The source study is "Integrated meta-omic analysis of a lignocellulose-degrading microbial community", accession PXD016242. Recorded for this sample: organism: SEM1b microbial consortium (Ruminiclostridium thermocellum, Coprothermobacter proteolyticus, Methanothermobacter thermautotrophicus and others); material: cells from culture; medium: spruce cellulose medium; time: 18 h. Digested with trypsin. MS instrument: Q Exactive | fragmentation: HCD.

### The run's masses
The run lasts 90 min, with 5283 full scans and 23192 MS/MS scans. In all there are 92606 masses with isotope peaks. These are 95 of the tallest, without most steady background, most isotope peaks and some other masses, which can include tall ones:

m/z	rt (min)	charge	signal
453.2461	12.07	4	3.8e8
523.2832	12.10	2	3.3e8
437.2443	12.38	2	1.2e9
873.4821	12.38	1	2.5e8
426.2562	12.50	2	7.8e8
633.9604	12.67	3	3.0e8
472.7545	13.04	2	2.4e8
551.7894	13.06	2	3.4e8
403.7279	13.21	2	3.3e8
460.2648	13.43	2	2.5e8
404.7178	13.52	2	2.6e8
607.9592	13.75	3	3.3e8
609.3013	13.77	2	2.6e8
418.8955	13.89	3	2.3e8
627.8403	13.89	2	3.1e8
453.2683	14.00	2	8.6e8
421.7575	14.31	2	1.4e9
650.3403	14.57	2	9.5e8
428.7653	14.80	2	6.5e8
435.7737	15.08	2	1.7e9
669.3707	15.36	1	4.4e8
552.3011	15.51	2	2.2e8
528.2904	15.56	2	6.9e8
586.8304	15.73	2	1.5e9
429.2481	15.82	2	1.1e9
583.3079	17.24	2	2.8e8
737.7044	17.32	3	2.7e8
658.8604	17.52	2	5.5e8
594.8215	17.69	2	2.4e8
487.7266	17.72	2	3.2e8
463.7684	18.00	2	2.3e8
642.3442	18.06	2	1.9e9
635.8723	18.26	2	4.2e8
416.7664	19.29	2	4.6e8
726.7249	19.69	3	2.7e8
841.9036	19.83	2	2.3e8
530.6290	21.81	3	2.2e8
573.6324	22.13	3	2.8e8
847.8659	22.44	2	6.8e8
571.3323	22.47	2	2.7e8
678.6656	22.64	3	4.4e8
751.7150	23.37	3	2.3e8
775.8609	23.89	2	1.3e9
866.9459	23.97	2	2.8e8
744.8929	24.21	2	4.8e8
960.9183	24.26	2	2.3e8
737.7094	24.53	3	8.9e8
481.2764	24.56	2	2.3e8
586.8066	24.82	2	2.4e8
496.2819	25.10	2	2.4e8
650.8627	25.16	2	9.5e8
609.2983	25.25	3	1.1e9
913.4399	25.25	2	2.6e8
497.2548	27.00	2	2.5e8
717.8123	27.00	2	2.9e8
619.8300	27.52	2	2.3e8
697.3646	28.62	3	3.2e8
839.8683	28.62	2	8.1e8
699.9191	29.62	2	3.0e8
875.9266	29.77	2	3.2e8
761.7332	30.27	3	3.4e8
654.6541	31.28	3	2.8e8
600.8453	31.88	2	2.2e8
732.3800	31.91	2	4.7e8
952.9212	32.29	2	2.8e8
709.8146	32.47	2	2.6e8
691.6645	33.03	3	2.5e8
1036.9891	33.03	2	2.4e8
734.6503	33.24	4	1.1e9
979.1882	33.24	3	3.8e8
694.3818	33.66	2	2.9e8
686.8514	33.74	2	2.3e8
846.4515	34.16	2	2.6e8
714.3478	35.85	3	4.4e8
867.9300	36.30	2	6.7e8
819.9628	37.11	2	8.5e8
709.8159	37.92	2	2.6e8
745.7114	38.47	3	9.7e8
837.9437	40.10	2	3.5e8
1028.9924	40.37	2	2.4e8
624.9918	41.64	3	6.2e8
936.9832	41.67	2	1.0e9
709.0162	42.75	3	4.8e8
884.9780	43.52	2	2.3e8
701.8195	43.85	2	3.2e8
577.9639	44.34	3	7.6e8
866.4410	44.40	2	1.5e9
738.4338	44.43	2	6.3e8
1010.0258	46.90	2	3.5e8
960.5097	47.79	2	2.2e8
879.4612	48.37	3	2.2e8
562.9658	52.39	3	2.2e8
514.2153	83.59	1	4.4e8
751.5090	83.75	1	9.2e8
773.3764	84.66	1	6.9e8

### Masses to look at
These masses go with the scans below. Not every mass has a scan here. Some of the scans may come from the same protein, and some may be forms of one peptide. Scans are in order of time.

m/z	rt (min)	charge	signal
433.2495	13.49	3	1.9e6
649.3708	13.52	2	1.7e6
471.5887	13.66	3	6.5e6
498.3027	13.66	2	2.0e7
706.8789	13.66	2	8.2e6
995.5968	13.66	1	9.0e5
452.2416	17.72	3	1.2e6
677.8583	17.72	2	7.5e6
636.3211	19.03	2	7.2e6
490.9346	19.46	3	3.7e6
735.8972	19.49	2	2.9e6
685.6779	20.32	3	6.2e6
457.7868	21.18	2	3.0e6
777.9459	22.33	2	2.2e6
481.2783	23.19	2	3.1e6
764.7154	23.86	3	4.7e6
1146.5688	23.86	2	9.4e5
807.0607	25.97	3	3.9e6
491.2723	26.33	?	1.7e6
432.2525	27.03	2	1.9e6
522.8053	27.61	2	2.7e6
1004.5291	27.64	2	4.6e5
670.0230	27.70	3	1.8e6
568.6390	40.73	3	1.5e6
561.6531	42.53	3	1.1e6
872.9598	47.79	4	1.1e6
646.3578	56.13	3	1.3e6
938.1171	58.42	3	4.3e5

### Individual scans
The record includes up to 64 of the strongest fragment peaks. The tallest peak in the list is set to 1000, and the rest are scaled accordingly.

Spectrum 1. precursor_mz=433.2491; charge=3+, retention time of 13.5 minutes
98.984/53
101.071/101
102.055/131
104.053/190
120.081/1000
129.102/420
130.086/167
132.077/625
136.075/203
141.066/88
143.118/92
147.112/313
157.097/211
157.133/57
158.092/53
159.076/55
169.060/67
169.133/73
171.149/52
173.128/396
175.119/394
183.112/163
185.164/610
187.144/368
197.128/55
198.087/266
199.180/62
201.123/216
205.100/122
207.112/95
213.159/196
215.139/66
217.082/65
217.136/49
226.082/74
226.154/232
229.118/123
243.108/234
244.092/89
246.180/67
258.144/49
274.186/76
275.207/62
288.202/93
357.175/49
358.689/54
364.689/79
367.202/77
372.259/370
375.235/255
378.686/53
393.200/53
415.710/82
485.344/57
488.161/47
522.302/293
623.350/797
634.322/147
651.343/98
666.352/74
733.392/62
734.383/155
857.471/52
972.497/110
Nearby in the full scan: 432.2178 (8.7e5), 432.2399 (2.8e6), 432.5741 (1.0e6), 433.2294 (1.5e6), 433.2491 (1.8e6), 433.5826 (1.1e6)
Proposed peptide: IVLDENEIPKK, firm, 99%
Source protein: Tryptophan synthase beta chain 2 (trpB2, O27520, Methanothermobacter thermautotrophicus)
Assignments:
  102.055 imm E
  129.102 y(1)-H2O
  130.086 y(1)-NH3
  147.112 y(1)
  185.164 a(2)
  213.159 b(2)
  275.207 y(2)
  372.259 y(3)
  485.344 y(4)
  857.471 y(7)
  972.497 y(8)

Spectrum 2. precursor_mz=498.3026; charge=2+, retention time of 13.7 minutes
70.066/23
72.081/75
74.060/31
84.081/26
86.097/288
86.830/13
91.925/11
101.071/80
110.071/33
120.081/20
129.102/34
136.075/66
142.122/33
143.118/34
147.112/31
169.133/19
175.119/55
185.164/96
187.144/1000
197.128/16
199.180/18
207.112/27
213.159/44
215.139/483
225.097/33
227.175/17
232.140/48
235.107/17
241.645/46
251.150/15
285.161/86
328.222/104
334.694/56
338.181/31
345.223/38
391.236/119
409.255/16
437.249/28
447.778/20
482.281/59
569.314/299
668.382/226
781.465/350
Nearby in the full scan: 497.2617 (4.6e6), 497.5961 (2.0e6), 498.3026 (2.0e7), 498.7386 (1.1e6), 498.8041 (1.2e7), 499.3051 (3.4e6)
Proposed peptide: TILVSHLGR, good, 90%
Source protein: Phosphoglycerate kinase (pgk, A3DBQ0, Acetivibrio thermocellus)
Assignments:
  72.081 imm V
  74.060 a(1)
  86.097 imm L/I
  110.071 imm H
  175.119 y(1)
  185.164 int(LV-CO)
  187.144 a(2)
  197.128 b(2)-H2O
  199.180 int(IL-CO)
  213.159 int(LV)
  215.139 b(2)
  225.097 int(SH)
  227.175 int(IL)
  232.140 y(2)
  241.645 y(4)^2+
  251.150 int(HL)
  285.161 y(5)^2+
  328.222 b(3)
  334.694 y(6)^2+
  338.181 int(SHL)
  345.223 y(3)
  391.236 y(7)^2+
  437.249 int(LVSH)
  447.778 y(8)^2+
  482.281 y(4)
  569.314 y(5)
  668.382 y(6)
  781.465 y(7)

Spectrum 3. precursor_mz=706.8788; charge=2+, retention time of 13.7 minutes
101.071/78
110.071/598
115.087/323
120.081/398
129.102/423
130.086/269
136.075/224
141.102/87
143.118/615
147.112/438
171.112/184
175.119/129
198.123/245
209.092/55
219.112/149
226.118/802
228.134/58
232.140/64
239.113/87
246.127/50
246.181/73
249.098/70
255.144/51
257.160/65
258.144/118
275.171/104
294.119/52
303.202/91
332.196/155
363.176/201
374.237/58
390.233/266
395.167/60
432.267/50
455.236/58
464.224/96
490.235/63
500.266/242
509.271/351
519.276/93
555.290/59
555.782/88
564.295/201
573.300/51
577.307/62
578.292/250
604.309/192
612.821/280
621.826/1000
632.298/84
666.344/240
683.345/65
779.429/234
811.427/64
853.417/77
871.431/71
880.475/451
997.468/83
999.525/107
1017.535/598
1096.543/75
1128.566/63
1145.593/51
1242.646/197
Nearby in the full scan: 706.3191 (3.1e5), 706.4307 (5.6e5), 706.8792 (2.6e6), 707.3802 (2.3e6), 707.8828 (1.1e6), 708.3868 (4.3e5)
Proposed peptide: AVPQHTIFESGVK, firm, 99%
Source protein: Tryptophan synthase beta chain 2 (trpB2, O27520, Methanothermobacter thermautotrophicus)
Assignments:
  101.071 imm Q
  110.071 imm H
  120.081 imm F
  129.102 y(1)-H2O
  130.086 y(1)-NH3
  143.118 a(2)
  147.112 y(1)
  171.112 b(2)
  198.123 int(PQ-CO)
  226.118 int(PQ)
  239.113 int(HT)
  246.181 y(2)
  303.202 y(3)
  363.176 int(PQH)
  390.233 y(4)
  464.224 int(PQHT)
  500.266 y(9)-H2O^2+
  509.271 y(9)^2+
  519.276 y(5)
  555.782 b(10)^2+
  564.295 y(10)-H2O^2+
  573.300 y(10)^2+
  577.307 int(PQHTI)
  612.821 y(11)-H2O^2+
  621.826 y(11)^2+
  666.344 y(6)
  779.429 y(7)
  880.475 y(8)
  999.525 y(9)-H2O
  1017.535 y(9)
  1128.566 y(10)-NH3
  1145.593 y(10)
  1242.646 y(11)

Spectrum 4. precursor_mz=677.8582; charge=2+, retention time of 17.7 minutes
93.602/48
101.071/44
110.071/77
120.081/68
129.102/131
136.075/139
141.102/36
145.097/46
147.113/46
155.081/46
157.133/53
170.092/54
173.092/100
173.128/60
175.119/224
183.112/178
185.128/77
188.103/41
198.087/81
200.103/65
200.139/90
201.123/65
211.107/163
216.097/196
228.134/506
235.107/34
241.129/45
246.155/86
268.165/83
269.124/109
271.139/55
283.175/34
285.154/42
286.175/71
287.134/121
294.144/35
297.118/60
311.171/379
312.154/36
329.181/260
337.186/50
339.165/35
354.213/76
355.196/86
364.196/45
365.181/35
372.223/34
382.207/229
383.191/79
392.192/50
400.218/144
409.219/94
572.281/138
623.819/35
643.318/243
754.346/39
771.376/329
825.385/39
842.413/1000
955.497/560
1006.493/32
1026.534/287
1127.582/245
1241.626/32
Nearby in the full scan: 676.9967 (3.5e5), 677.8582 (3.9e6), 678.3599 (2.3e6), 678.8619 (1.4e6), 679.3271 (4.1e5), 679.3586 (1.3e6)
Proposed peptide: LNTAIAQAYYAR, firm, 99%
Source protein: Tryptophan synthase beta chain 2 (trpB2, O27520, Methanothermobacter thermautotrophicus)
Assignments:
  101.071 imm Q
  136.075 imm Y
  145.097 int(TA-CO)
  155.081 int(TA-H2O)
  157.133 int(AI-CO)
  173.092 int(TA)
  175.119 y(1)
  185.128 int(AI)
  188.103 int(NT-CO)
  198.087 int(NT-H2O)
  200.103 int(AQ)
  200.139 a(2)
  211.107 b(2)-NH3
  216.097 int(NT)
  228.134 b(2)
  235.107 int(AY)
  246.155 y(2)
  268.165 int(TAI-H2O)
  269.124 int(NTA-H2O)
  271.139 int(AQA)
  286.175 int(TAI)
  287.134 int(NTA)
  311.171 b(3)-H2O
  312.154 b(3)-NH3
  329.181 b(3)
  372.223 a(4)
  382.207 b(4)-H2O
  383.191 b(4)-NH3
  392.192 y(3)-NH3
  400.218 b(4)
  409.219 y(3)
  572.281 y(4)
  643.318 y(5)
  754.346 y(6)-NH3
  771.376 y(6)
  825.385 y(7)-NH3
  842.413 y(7)
  955.497 y(8)
  1026.534 y(9)
  1127.582 y(10)
  1241.626 y(11)

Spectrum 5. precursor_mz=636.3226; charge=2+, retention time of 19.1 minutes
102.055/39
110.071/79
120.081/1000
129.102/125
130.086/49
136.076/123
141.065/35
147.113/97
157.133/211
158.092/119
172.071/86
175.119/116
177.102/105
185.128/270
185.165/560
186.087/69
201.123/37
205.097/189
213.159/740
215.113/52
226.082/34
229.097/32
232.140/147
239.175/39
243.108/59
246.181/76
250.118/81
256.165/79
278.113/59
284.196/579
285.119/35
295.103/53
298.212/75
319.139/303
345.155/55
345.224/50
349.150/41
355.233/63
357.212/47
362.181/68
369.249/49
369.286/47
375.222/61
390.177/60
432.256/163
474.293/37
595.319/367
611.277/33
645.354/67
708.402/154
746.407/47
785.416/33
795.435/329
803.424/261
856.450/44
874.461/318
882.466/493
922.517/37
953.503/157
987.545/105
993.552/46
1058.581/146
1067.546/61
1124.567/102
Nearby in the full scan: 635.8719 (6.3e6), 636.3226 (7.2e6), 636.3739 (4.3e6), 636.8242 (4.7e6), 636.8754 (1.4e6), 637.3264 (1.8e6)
Proposed peptide: FGNASSIYSIGR, firm, 99%
Source protein: Cysteine desulfurase IscS (iscS, A3DDC6, Acetivibrio thermocellus)
Assignments:
  120.081 imm F
  136.076 imm Y
  158.092 y(1)-NH3
  172.071 int(GN)
  175.119 y(1)
  177.102 a(2)
  186.087 int(NA)
  201.123 int(SI)
  205.097 b(2)
  215.113 y(2)-NH3
  232.140 y(2)
  243.108 int(GNA)
  319.139 b(3)
  345.224 y(3)
  362.181 a(4)
  390.177 b(4)
  432.256 y(4)
  595.319 y(5)
  708.402 y(6)
  795.435 y(7)
  882.466 y(8)
  953.503 y(9)
  1067.546 y(10)
  1124.567 y(11)
Another precursor seems to contribute: VLALAGTGNVEVK (2+), giving y(1) 147.113, b(2) 213.159, y(2) 246.181, b(3) 284.196, y(3) 375.222, y(4) 474.293, y(6) 645.354, y(7) 746.407, y(8) 803.424, y(9) 874.461, y(10) 987.545, y(11) 1058.581

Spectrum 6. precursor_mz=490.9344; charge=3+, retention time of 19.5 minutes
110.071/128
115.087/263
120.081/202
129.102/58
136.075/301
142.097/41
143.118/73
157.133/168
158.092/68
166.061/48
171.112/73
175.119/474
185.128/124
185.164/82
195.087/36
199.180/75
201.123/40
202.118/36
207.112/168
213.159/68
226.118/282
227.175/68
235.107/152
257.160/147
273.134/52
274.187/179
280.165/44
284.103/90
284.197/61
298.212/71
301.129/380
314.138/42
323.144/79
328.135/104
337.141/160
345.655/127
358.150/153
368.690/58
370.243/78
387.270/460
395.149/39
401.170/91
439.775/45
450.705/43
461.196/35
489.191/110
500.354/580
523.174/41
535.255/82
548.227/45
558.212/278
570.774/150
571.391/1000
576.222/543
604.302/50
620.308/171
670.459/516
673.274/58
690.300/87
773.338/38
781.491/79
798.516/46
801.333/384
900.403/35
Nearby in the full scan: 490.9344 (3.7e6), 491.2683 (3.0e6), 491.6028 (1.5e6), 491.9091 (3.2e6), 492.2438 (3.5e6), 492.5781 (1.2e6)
Proposed peptide: YHGMSPQVALLVR, firm, 99%
Source protein: Tryptophan synthase beta chain 2 (trpB2, O27520, Methanothermobacter thermautotrophicus)
Assignments:
  110.071 imm H
  136.075 imm Y
  143.118 int(VA-CO)
  157.133 int(AL-CO)
  158.092 y(1)-NH3
  171.112 int(VA)
  175.119 y(1)
  185.128 int(AL)
  185.164 int(LV-CO)
  195.087 int(HG)
  199.180 int(LL-CO)
  213.159 int(LV)
  226.118 int(PQ)
  227.175 int(LL)
  257.160 y(2)-NH3
  273.134 a(2)
  274.187 y(2)
  284.197 int(VAL)
  298.212 int(ALL)
  301.129 b(2)
  328.135 b(6)-H2O^2+
  337.141 b(6)^2+
  358.150 b(3)
  370.243 y(3)-NH3
  387.270 y(3)
  401.170 b(7)^2+
  439.775 y(8)-NH3^2+
  450.705 b(8)^2+
  461.196 a(4)
  489.191 b(4)
  500.354 y(4)
  548.227 a(5)
  558.212 b(5)-H2O
  571.391 y(5)
  576.222 b(5)
  670.459 y(6)
  673.274 b(6)
  773.338 a(7)
  781.491 y(7)-NH3
  798.516 y(7)
  801.333 b(7)
  900.403 b(8)

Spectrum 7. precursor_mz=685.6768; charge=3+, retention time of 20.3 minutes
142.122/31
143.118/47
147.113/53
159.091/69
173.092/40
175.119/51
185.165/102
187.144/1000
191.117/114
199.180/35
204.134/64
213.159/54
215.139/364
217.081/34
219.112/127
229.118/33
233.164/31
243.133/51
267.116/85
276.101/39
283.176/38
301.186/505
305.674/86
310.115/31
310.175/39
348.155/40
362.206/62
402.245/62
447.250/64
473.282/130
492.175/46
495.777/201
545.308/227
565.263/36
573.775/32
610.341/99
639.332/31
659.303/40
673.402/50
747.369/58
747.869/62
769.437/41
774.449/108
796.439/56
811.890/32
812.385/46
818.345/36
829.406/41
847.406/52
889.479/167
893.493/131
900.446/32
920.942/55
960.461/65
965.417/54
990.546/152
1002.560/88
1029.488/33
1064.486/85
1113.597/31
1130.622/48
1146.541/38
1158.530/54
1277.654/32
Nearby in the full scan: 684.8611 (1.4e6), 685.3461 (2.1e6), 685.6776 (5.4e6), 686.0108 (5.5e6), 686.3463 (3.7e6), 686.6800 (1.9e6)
Proposed peptide: MYTLGHDFVPPSVHAGGLR selected as M+1, good, 90%
Source protein: Tryptophan synthase beta chain 2 (trpB2, O27520, Methanothermobacter thermautotrophicus)
Assignments:
  175.119 y(1)
  267.116 a(2)
  305.674 y(6)^2+
  310.115 int(GHD)
  402.245 y(4)
  447.250 y(9)^2+
  473.282 y(5)
  495.777 y(10)^2+
  545.308 y(11)^2+
  610.341 y(6)
  796.439 y(8)
  818.345 b(7)
  893.493 y(9)
  965.417 b(8)
  990.546 y(10)
  1064.486 b(9)

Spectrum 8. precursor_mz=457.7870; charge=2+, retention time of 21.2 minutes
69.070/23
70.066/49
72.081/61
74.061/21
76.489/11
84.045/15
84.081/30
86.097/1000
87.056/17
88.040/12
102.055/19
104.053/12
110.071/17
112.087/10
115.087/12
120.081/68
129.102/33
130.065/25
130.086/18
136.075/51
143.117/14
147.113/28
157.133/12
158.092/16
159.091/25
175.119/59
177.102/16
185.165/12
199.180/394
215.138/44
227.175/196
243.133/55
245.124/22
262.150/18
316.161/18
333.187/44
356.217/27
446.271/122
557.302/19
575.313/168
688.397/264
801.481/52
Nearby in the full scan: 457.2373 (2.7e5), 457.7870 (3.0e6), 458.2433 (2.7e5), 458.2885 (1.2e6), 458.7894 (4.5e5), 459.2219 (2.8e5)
Proposed peptide: ILIELASR, firm, 99%
Source protein: Threonylcarbamoyladenosine tRNA methylthiotransferase MtaB (Cthe_0150, A3DBR2, Acetivibrio thermocellus)
Assignments:
  84.045 imm E-H2O
  86.097 imm L/I
  102.055 imm E
  112.087 imm R-NH3
  158.092 y(1)-NH3
  175.119 y(1)
  199.180 a(2)
  215.138 int(IE-CO)
  227.175 b(2)
  243.133 int(IE)
  245.124 y(2)-NH3
  262.150 y(2)
  316.161 y(3)-NH3
  333.187 y(3)
  356.217 int(LIE)
  446.271 y(4)
  557.302 y(5)-H2O
  575.313 y(5)
  688.397 y(6)
  801.481 y(7)

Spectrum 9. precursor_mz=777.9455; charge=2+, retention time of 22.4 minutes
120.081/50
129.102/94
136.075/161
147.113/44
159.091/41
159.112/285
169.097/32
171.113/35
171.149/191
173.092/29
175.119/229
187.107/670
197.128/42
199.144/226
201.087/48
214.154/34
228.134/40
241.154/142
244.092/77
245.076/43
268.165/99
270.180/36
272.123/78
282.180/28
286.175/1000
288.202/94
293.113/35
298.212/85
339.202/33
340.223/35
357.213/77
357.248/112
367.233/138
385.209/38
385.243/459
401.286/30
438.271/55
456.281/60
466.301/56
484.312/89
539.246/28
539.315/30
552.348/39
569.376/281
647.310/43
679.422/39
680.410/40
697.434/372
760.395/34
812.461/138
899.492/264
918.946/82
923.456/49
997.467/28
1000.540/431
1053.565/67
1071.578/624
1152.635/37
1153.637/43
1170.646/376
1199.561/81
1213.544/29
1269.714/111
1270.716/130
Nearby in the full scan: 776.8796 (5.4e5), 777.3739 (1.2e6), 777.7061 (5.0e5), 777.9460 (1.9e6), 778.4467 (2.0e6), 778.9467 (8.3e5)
Proposed peptide: SVVVVATSDQPALIR, good, 85% or SVVVVATSDQPALLR, speculative, 15%
Source protein: Type 3 secretion system ATPase (Cthe_0468, A3DCM7, Acetivibrio thermocellus)
Assignments (top candidate):
  159.112 a(2)
  169.097 b(2)-H2O
  171.113 int(VA)
  171.149 int(VV-CO)
  173.092 int(AT)
  175.119 y(1)
  187.107 b(2)
  199.144 int(VV)
  244.092 int(DQ)
  268.165 b(3)-H2O
  270.180 int(VVA)
  282.180 int(PAL)
  286.175 b(3)
  288.202 y(2)
  298.212 int(VVV)
  357.248 a(4)
  367.233 b(4)-H2O
  385.243 b(4)
  401.286 y(3)
  466.301 b(5)-H2O
  484.312 b(5)
  552.348 y(5)-NH3
  569.376 y(5)
  680.410 y(6)-NH3
  697.434 y(6)
  812.461 y(7)
  899.492 y(8)
  1000.540 y(9)
  1053.565 y(10)-H2O
  1071.578 y(10)
  1152.635 y(11)-H2O
  1153.637 y(11)-H2O 13C
  1170.646 y(11)
  1269.714 y(12)
  1270.716 y(12) 13C

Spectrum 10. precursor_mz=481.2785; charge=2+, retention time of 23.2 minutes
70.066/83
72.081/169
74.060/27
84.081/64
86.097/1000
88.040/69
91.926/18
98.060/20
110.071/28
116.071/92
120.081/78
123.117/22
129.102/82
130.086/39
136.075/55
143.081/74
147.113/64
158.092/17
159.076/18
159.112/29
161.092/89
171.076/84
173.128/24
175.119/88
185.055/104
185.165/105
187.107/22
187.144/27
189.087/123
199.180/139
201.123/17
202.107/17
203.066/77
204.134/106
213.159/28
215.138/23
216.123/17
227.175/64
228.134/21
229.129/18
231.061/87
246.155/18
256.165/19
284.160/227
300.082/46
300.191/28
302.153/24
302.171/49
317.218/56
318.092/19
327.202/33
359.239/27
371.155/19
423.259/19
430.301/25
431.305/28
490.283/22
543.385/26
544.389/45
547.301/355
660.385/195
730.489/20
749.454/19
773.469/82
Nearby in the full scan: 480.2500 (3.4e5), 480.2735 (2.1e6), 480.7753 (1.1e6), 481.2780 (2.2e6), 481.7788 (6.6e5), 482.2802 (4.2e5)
Proposed peptide: STLIGMIAR, good, 85% or STLLGMIAR, speculative, 15%
Source protein: Type 3 secretion system ATPase (Cthe_0468, A3DCM7, Acetivibrio thermocellus)
Assignments (top candidate):
  74.060 imm T
  86.097 imm L/I
  158.092 y(1)-NH3
  161.092 a(2)
  171.076 b(2)-H2O
  175.119 y(1)
  187.144 int(TL-CO)
  189.087 b(2)
  199.180 int(LI-CO)
  215.138 int(TL)
  227.175 int(LI)
  229.129 y(2)-NH3
  246.155 y(2)
  284.160 b(3)-H2O
  302.153 int(IGM)
  302.171 b(3)
  359.239 y(3)
  490.283 y(4)
  547.301 y(5)
  660.385 y(6)
  773.469 y(7)

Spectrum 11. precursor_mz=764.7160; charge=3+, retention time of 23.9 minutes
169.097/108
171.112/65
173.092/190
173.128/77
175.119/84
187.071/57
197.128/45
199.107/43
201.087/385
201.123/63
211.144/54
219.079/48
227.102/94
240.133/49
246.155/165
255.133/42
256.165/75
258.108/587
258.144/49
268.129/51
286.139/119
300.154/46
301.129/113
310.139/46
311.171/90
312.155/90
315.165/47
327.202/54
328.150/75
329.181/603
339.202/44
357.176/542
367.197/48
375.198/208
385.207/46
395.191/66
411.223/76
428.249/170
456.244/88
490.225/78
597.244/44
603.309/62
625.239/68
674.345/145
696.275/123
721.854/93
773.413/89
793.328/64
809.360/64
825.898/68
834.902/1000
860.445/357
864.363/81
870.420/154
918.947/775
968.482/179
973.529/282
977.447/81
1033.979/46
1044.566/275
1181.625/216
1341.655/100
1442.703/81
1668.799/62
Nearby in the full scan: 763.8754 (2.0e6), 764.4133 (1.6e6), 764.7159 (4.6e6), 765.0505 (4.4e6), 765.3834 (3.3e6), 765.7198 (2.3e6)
Proposed peptide: AEGVVPAPETC[+57.0215]HAISVAIDEAR, firm, 99%
Source protein: Tryptophan synthase beta chain 2 (trpB2, O27520, Methanothermobacter thermautotrophicus)
Assignments:
  169.097 int(PA)
  171.112 int(VA)
  173.092 a(2)
  173.128 int(IS-CO)
  175.119 y(1)
  187.071 int(EG)
  197.128 int(VP)
  199.107 int(PE-CO)
  201.087 b(2)
  201.123 int(IS)
  227.102 int(PE)
  240.133 int(SVA-H2O)
  246.155 y(2)
  256.165 int(GVV)
  258.108 b(3)
  258.144 int(SVA)
  268.129 int(EGV-H2O)
  286.139 int(EGV)
  300.154 int(AID)
  310.139 int(PET-H2O)
  328.150 int(PET)
  329.181 a(4)
  357.176 b(4)
  375.198 y(3)
  385.207 int(EGVV)
  395.191 int(PAPE)
  428.249 a(5)
  456.244 b(5)
  490.225 y(4)
  603.309 y(5)
  625.239 int(PETC[+57.0215]H)
  674.345 y(6)
  696.275 int(PETC[+57.0215]HA)
  721.854 y(13)^2+
  773.413 y(7)
  825.898 y(15)-H2O^2+
  834.902 y(15)^2+
  860.445 y(8)
  870.420 y(16)^2+
  918.947 y(17)^2+
  968.482 y(18)^2+
  973.529 y(9)
  1044.566 y(10)
  1181.625 y(11)
  1341.655 y(12)
  1442.703 y(13)
  1668.799 y(15)

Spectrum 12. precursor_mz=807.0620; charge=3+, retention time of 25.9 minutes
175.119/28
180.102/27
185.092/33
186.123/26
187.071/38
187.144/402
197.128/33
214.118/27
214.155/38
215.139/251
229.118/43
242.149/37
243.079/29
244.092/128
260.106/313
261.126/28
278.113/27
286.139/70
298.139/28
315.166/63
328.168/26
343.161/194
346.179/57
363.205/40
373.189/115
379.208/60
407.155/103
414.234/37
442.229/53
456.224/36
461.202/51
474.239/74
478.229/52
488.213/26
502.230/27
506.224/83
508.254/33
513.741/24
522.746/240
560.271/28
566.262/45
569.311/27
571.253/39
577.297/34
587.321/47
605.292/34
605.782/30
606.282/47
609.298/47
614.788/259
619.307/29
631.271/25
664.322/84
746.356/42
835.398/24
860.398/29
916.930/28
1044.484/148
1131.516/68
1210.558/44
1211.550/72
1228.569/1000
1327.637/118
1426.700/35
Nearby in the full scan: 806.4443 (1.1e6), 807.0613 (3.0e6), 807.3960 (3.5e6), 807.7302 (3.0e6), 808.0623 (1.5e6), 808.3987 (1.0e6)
Proposed peptide: TIMQLYGGEVVPSPSNHTEFGR, firm, 99%
Source protein: Tryptophan synthase beta chain 2 (trpB2, O27520, Methanothermobacter thermautotrophicus)
Assignments:
  175.119 y(1)
  185.092 int(PS)
  187.071 int(GE)
  187.144 a(2)
  197.128 b(2)-H2O
  214.155 int(QL-CO)
  215.139 b(2)
  229.118 int(EV)
  242.149 int(QL)
  244.092 int(GGE)
  260.106 int(MQ)
  278.113 int(YGG)
  286.139 int(GEV)
  328.168 b(3)-H2O
  343.161 int(GGEV)
  346.179 b(3)
  373.189 int(IMQ)
  379.208 y(3)
  407.155 int(YGGE)
  456.224 b(4)-H2O
  474.239 b(4)
  508.254 y(4)
  513.741 y(9)-H2O^2+
  522.746 y(9)^2+
  566.262 y(10)^2+
  569.311 b(5)-H2O
  587.321 b(5)
  605.782 y(11)-H2O^2+
  609.298 y(5)
  614.788 y(11)^2+
  664.322 y(12)^2+
  746.356 y(6)
  835.398 y(16)^2+
  860.398 y(7)
  916.930 y(17)^2+
  1044.484 y(9)
  1131.516 y(10)
  1210.558 y(11)-H2O
  1211.550 y(11)-NH3
  1228.569 y(11)
  1327.637 y(12)
  1426.700 y(13)

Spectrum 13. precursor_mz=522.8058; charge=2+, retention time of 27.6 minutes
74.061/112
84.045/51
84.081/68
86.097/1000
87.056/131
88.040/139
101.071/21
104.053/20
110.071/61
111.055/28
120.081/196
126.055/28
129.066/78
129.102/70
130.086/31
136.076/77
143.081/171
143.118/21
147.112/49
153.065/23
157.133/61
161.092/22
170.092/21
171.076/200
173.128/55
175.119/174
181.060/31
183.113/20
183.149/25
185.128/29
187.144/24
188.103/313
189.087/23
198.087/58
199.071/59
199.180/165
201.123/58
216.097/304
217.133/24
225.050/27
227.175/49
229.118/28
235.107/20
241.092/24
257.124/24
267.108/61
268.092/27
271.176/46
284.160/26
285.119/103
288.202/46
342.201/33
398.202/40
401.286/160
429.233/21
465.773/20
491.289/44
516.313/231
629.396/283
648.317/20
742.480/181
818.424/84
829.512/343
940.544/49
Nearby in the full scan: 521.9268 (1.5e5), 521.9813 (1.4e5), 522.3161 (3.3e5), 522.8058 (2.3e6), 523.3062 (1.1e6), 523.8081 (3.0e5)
Proposed peptide: NTSLIDIIR, firm, 99%
Source protein: Threonylcarbamoyladenosine tRNA methylthiotransferase MtaB (Cthe_0150, A3DBR2, Acetivibrio thermocellus)
Assignments:
  74.061 imm T
  86.097 imm L/I
  87.056 a(1)
  88.040 imm D
  161.092 int(TS-CO)
  171.076 int(TS-H2O)
  173.128 int(SL-CO)
  175.119 y(1)
  183.113 int(SL-H2O)
  188.103 a(2)
  189.087 int(TS)
  198.087 b(2)-H2O
  199.071 b(2)-NH3
  199.180 int(LI-CO)
  201.123 int(SL)
  216.097 b(2)
  227.175 int(LI)
  229.118 int(ID)
  271.176 y(2)-NH3
  285.119 b(3)-H2O
  288.202 y(2)
  342.201 int(LID)
  398.202 b(4)-H2O
  401.286 y(3)
  429.233 int(SLID)
  516.313 y(4)
  629.396 y(5)
  742.480 y(6)
  829.512 y(7)

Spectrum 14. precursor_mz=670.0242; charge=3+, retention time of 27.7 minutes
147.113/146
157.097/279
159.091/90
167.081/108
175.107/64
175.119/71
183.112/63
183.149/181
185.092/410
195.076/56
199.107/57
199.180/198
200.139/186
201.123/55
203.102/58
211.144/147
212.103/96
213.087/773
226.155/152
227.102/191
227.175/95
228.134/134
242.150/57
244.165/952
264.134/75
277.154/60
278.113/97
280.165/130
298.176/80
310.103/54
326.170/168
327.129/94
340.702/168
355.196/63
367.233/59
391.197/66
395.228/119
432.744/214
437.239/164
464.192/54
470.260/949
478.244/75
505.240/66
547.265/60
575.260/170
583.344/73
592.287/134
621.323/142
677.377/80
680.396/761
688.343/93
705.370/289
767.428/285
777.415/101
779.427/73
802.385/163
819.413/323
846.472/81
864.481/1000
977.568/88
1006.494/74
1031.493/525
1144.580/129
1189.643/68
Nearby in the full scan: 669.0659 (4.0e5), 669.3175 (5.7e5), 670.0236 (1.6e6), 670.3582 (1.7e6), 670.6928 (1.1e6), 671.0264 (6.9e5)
Proposed peptide: KWYNINPDLPSPLPEPK, firm, 99%
Source protein: Tryptophan synthase beta chain 2 (trpB2, O27520, Methanothermobacter thermautotrophicus)
Assignments:
  147.113 y(1)
  157.097 int(PS-CO)
  159.091 imm W
  167.081 int(PS-H2O)
  183.149 int(LP-CO)
  185.092 int(PS)
  199.107 int(PE-CO)
  200.139 int(NI-CO)
  211.144 int(LP)
  212.103 int(NP)
  213.087 int(PD)
  226.155 y(2)-H2O
  227.102 int(PE)
  228.134 int(NI)
  244.165 y(2)
  278.113 int(YN)
  280.165 int(LPS-H2O)
  298.176 int(LPS)
  326.170 int(PDL)
  327.129 int(NPD)
  340.702 y(6)^2+
  355.196 y(3)-H2O
  391.197 int(YNI)
  395.228 int(LPSP)
  432.744 y(8)^2+
  437.239 int(PLPE)
  464.192 int(WYN)
  470.260 y(4)
  478.244 b(3)
  505.240 int(YNIN)
  575.260 b(4)-NH3
  583.344 y(5)
  592.287 b(4)
  621.323 b(10)^2+
  677.377 a(5)
  680.396 y(6)
  688.343 b(5)-NH3
  705.370 b(5)
  767.428 y(7)
  802.385 b(6)-NH3
  819.413 b(6)
  846.472 y(8)-H2O
  864.481 y(8)
  977.568 y(9)
  1031.493 b(8)
  1144.580 b(9)
  1189.643 y(11)

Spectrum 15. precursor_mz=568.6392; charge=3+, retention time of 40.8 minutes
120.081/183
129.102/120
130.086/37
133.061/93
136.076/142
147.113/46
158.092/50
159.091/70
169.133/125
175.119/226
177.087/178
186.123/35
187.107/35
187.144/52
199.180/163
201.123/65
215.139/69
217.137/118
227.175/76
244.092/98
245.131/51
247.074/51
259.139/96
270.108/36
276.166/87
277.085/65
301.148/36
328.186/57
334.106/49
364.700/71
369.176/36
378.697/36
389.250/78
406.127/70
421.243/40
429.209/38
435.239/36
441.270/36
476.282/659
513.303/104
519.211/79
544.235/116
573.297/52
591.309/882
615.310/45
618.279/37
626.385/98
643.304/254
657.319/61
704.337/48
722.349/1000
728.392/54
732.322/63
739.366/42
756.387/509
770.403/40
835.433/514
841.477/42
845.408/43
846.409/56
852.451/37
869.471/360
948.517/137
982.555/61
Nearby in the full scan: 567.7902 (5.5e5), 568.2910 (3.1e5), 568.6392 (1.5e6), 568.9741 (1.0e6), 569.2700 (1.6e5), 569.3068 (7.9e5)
Proposed peptide: DQGKDVLLLMDSLTR, firm, 99%
Source protein: Type 3 secretion system ATPase (Cthe_0468, A3DCM7, Acetivibrio thermocellus)
Assignments:
  158.092 y(1)-NH3
  175.119 y(1)
  186.123 y(3)-H2O^2+
  187.144 int(LT-CO)
  199.180 int(LL-CO)
  201.123 int(SL)
  215.139 int(LT)
  217.137 int(LM-CO)
  227.175 int(LL)
  244.092 b(2)
  245.131 int(LM)
  247.074 int(MD)
  259.139 y(2)-NH3
  276.166 y(2)
  301.148 int(GKD)
  328.186 int(DVL)
  334.106 int(MDS)
  378.697 b(7)^2+
  389.250 y(3)
  429.209 b(4)
  435.239 b(8)^2+
  441.270 int(DVLL)
  476.282 y(4)
  544.235 b(5)
  573.297 y(5)-H2O
  591.309 y(5)
  615.310 a(6)
  643.304 b(6)
  704.337 y(6)-H2O
  722.349 y(6)
  728.392 a(7)
  739.366 b(7)-NH3
  756.387 b(7)
  835.433 y(7)
  841.477 a(8)
  852.451 b(8)-NH3
  869.471 b(8)
  948.517 y(8)
  982.555 b(9)

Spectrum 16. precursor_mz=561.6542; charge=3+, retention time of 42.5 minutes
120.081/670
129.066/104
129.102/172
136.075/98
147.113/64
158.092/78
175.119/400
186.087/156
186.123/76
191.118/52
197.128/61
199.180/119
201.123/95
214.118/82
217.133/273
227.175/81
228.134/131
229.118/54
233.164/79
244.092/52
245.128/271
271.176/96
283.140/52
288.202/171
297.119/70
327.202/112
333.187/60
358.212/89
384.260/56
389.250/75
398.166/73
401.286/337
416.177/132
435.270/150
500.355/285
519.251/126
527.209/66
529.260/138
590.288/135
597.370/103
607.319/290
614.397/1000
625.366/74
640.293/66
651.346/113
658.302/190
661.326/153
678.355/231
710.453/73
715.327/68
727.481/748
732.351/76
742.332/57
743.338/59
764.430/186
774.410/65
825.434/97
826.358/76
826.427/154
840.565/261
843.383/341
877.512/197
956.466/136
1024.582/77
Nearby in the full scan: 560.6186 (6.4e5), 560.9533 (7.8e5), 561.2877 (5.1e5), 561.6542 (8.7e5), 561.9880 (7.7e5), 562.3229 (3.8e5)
Proposed peptide: GDKDIEGQILNVLLR, firm, 99%
Source protein: Threonylcarbamoyladenosine tRNA methylthiotransferase MtaB (Cthe_0150, A3DBR2, Acetivibrio thermocellus)
Assignments:
  158.092 y(1)-NH3
  175.119 y(1)
  186.087 int(GQ)
  186.123 int(NV-CO)
  199.180 int(IL-CO)
  201.123 int(DI-CO)
  214.118 int(NV)
  227.175 int(IL)
  229.118 int(DI)
  271.176 y(2)-NH3
  283.140 b(3)-H2O
  288.202 y(2)
  327.202 int(LNV)
  384.260 y(3)-NH3
  398.166 b(4)-H2O
  401.286 y(3)
  416.177 b(4)
  500.355 y(4)
  529.260 b(5)
  597.370 y(5)-NH3
  614.397 y(5)
  640.293 b(6)-H2O
  658.302 b(6)
  710.453 y(6)-NH3
  715.327 b(7)
  727.481 y(6)
  826.358 b(8)-NH3
  840.565 y(7)
  843.383 b(8)
  956.466 b(9)
Another precursor seems to contribute: AGVGGEEAALFAGDLFR (3+), giving b(2) 129.066, b(3) 228.134, y(3) 435.270, y(5) 607.319, y(6) 678.355, b(9) 742.332

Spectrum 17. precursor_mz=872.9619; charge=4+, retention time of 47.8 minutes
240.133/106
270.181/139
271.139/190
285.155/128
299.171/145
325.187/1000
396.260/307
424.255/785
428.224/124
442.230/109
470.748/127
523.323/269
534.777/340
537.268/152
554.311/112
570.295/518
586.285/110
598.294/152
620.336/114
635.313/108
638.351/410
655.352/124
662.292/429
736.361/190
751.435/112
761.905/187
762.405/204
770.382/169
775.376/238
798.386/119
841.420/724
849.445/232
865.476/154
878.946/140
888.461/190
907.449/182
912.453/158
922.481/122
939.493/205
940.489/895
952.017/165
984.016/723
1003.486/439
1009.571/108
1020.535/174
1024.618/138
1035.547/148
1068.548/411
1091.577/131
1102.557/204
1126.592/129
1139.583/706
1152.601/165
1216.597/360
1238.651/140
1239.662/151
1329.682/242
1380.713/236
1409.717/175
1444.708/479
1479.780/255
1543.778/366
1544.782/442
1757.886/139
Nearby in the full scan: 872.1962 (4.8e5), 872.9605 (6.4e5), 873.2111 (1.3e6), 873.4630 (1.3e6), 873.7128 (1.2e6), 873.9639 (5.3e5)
Proposed peptide: GVIFHTDAVQAVGNIPINVVDLNVDLLSM[+15.9949]SGHK, firm, 99%
Source protein: Cysteine desulfurase IscS (iscS, A3DDC6, Acetivibrio thermocellus)
Assignments:
  270.181 b(3)
  271.139 int(VGN)
  285.155 int(GNI)
  299.171 int(AVQ)
  325.187 int(NIP)
  424.255 int(PINV)
  428.224 y(4)
  442.230 int(VDLN)
  470.748 b(9)^2+
  523.323 int(PINVV)
  534.777 b(10)^2+
  554.311 b(5)
  570.295 b(11)^2+
  598.294 y(6)-CH4SO
  638.351 int(PINVVD)
  655.352 b(6)
  662.292 y(6)
  761.905 b(15)^2+
  762.405 b(15)^2+ 13C
  770.382 b(7)
  775.376 y(7)
  841.420 b(8)
  878.946 y(16)^2+
  888.461 y(8)
  922.481 b(9)-H2O
  939.493 y(9)-CH4SO
  940.489 b(9)
  952.017 y(18)-CH4SO^2+
  984.016 y(18)^2+
  1003.486 y(9)
  1068.548 b(10)
  1102.557 y(10)
  1139.583 b(11)
  1152.601 y(11)-CH4SO
  1216.597 y(11)
  1238.651 b(12)
  1239.662 b(12) 13C
  1329.682 y(12)
  1380.713 y(13)-CH4SO
  1409.717 b(14)
  1444.708 y(13)
  1479.780 y(14)-CH4SO
  1543.778 y(14)
  1544.782 y(14) 13C

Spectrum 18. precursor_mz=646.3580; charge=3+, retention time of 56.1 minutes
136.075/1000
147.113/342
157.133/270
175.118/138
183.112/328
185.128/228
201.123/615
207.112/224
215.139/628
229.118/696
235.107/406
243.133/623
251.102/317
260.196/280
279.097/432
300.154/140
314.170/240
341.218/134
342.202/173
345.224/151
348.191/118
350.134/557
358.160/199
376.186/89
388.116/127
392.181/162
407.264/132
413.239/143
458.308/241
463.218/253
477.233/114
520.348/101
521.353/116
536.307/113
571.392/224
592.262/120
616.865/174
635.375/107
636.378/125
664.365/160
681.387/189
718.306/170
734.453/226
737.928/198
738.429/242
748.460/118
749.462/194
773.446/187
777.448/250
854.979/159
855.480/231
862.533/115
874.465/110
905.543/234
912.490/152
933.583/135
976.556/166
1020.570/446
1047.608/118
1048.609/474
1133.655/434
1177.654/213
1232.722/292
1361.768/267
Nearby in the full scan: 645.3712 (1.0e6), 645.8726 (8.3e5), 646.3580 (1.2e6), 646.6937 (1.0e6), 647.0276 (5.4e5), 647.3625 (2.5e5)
Proposed peptide: IDYAIEVIDKIQEFIK, firm, 99%
Source protein: Type 3 secretion system ATPase (Cthe_0468, A3DCM7, Acetivibrio thermocellus)
Assignments:
  136.075 imm Y
  147.113 y(1)
  157.133 int(AI-CO)
  185.128 int(AI)
  201.123 a(2)
  207.112 int(YA-CO)
  229.118 b(2)
  235.107 int(YA)
  251.102 int(DY-CO)
  260.196 y(2)
  279.097 int(DY)
  314.170 int(AIE)
  342.202 int(IEV)
  348.191 int(YAI)
  350.134 int(DYA)
  392.181 b(3)
  407.264 y(3)
  413.239 int(AIEV)
  463.218 b(4)
  477.233 int(YAIE)
  536.307 y(4)
  616.865 y(10)^2+
  664.365 y(5)
  681.387 y(11)^2+
  737.928 y(12)^2+
  738.429 y(12)^2+ 13C
  773.446 y(13)^2+
  777.448 y(6)
  854.979 y(14)^2+
  855.480 y(14)^2+ 13C
  905.543 y(7)
  912.490 y(15)^2+
  1020.570 y(8)
  1133.655 y(9)
  1232.722 y(10)
  1361.768 y(11)
Another precursor seems to contribute: IEDALIDFLLK (2+), giving b(2) 243.133, b(3) 358.160, y(4) 520.348, y(5) 635.375, y(6) 748.460, y(9) 1047.608

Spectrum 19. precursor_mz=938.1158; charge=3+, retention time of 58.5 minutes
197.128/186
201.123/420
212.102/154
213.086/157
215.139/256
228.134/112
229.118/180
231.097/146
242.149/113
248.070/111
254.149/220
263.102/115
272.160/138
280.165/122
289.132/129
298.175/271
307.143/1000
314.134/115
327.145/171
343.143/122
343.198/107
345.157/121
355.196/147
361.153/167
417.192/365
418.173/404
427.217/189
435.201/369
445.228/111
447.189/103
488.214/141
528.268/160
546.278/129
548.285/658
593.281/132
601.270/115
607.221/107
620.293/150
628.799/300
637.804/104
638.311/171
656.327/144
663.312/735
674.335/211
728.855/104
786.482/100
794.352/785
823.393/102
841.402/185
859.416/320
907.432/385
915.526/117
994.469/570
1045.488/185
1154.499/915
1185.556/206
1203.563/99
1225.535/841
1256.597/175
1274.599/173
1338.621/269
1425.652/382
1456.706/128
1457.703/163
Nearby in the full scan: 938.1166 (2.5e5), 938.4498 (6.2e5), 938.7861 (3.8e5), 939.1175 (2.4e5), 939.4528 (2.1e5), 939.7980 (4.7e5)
Proposed peptide: LTTETGAGQWGTALSLAC[+57.0215]SLMDLQC[+57.0215]K, firm, 99%
Source protein: Tryptophan synthase beta chain 2 (trpB2, O27520, Methanothermobacter thermautotrophicus)
Assignments:
  197.128 b(2)-H2O
  201.123 int(LS)
  213.086 int(TE-H2O)
  215.139 b(2)
  229.118 int(DL)
  231.097 int(TE)
  242.149 int(LQ)
  248.070 int(C[+57.0215]S)
  254.149 int(ALS-H2O)
  272.160 int(ALS)
  289.132 y(2)-H2O
  298.175 b(3)-H2O
  307.143 y(2)
  327.145 int(WGT-H2O)
  343.143 int(C[+57.0215]SL-H2O)
  343.198 int(GTAL)
  345.157 int(WGT)
  361.153 int(C[+57.0215]SL)
  417.192 y(3)-H2O
  418.173 y(3)-NH3
  427.217 b(4)-H2O
  435.201 y(3)
  445.228 b(4)
  447.189 int(SLMD)
  488.214 int(MDLQ)
  528.268 b(5)-H2O
  546.278 b(5)
  548.285 y(4)
  656.327 b(7)-H2O
  663.312 y(5)
  674.335 b(7)
  794.352 y(6)
  841.402 b(9)-H2O
  859.416 b(9)
  907.432 y(7)
  994.469 y(8)
  1045.488 b(10)
  1154.499 y(9)
  1185.556 b(12)-H2O
  1203.563 b(12)
  1225.535 y(10)
  1256.597 b(13)-H2O
  1274.599 b(13)
  1338.621 y(11)
  1425.652 y(12)
  1456.706 b(15)-H2O
  1457.703 b(15)-H2O 13C

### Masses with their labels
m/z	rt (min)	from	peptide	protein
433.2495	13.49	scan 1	IVLDENEIPKK	trpB2
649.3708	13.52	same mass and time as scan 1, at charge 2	IVLDENEIPKK	trpB2
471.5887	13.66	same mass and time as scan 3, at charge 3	AVPQHTIFESGVK	trpB2
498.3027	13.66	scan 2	TILVSHLGR	pgk
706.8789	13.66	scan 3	AVPQHTIFESGVK	trpB2
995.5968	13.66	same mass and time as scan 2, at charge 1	TILVSHLGR	pgk
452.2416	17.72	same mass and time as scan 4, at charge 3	LNTAIAQAYYAR	trpB2
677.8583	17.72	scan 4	LNTAIAQAYYAR	trpB2
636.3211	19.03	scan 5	FGNASSIYSIGR	iscS
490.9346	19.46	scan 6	YHGMSPQVALLVR	trpB2
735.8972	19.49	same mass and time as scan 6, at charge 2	YHGMSPQVALLVR	trpB2
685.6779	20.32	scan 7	MYTLGHDFVPPSVHAGGLR selected as M+1	trpB2
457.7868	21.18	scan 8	ILIELASR	Threonylcarbamoyladenosine tRNA methylthiotransferase MtaB (A3DBR2)
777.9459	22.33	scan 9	SVVVVATSDQPALIR	Type 3 secretion system ATPase (A3DCM7)
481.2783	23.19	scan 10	STLIGMIAR	Type 3 secretion system ATPase (A3DCM7)
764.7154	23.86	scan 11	AEGVVPAPETC[+57.0215]HAISVAIDEAR	trpB2
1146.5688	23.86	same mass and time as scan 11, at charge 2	AEGVVPAPETC[+57.0215]HAISVAIDEAR	trpB2
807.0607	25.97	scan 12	TIMQLYGGEVVPSPSNHTEFGR	trpB2
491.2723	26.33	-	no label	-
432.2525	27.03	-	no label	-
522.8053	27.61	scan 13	NTSLIDIIR	Threonylcarbamoyladenosine tRNA methylthiotransferase MtaB (A3DBR2)
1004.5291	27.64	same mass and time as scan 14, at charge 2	KWYNINPDLPSPLPEPK	trpB2
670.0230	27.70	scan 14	KWYNINPDLPSPLPEPK	trpB2
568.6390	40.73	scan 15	DQGKDVLLLMDSLTR	Type 3 secretion system ATPase (A3DCM7)
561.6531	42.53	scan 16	GDKDIEGQILNVLLR	Threonylcarbamoyladenosine tRNA methylthiotransferase MtaB (A3DBR2)
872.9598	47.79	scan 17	GVIFHTDAVQAVGNIPINVVDLNVDLLSM[+15.9949]SGHK	iscS
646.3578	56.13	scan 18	IDYAIEVIDKIQEFIK	Type 3 secretion system ATPase (A3DCM7)
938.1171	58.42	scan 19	LTTETGAGQWGTALSLAC[+57.0215]SLMDLQC[+57.0215]K	trpB2

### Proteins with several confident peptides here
- Scans 1, 3, 4, 6, 7, 11, 12, 14 and 19: 9 peptides of Tryptophan synthase beta chain 2 (trpB2, O27520, Methanothermobacter thermautotrophicus). These scans cover residues 5-31, 111-122, 129-154, 170-191, 319-350, 358-370 and 374-395 of its 429 residues.
- Scans 5 and 17: 2 peptides of Cysteine desulfurase IscS (iscS, A3DDC6, Acetivibrio thermocellus). These scans cover residues 33-44 and 173-205 of its 394 residues.
- Scans 8, 13 and 16: 3 peptides of Threonylcarbamoyladenosine tRNA methylthiotransferase MtaB (Cthe_0150, A3DBR2, Acetivibrio thermocellus). These scans cover residues 208-216, 357-364 and 407-421 of its 434 residues.
- Scans 9, 10, 15 and 18: 4 peptides of Type 3 secretion system ATPase (Cthe_0468, A3DCM7, Acetivibrio thermocellus). These scans cover residues 174-182, 217-231, 247-261 and 401-416 of its 437 residues.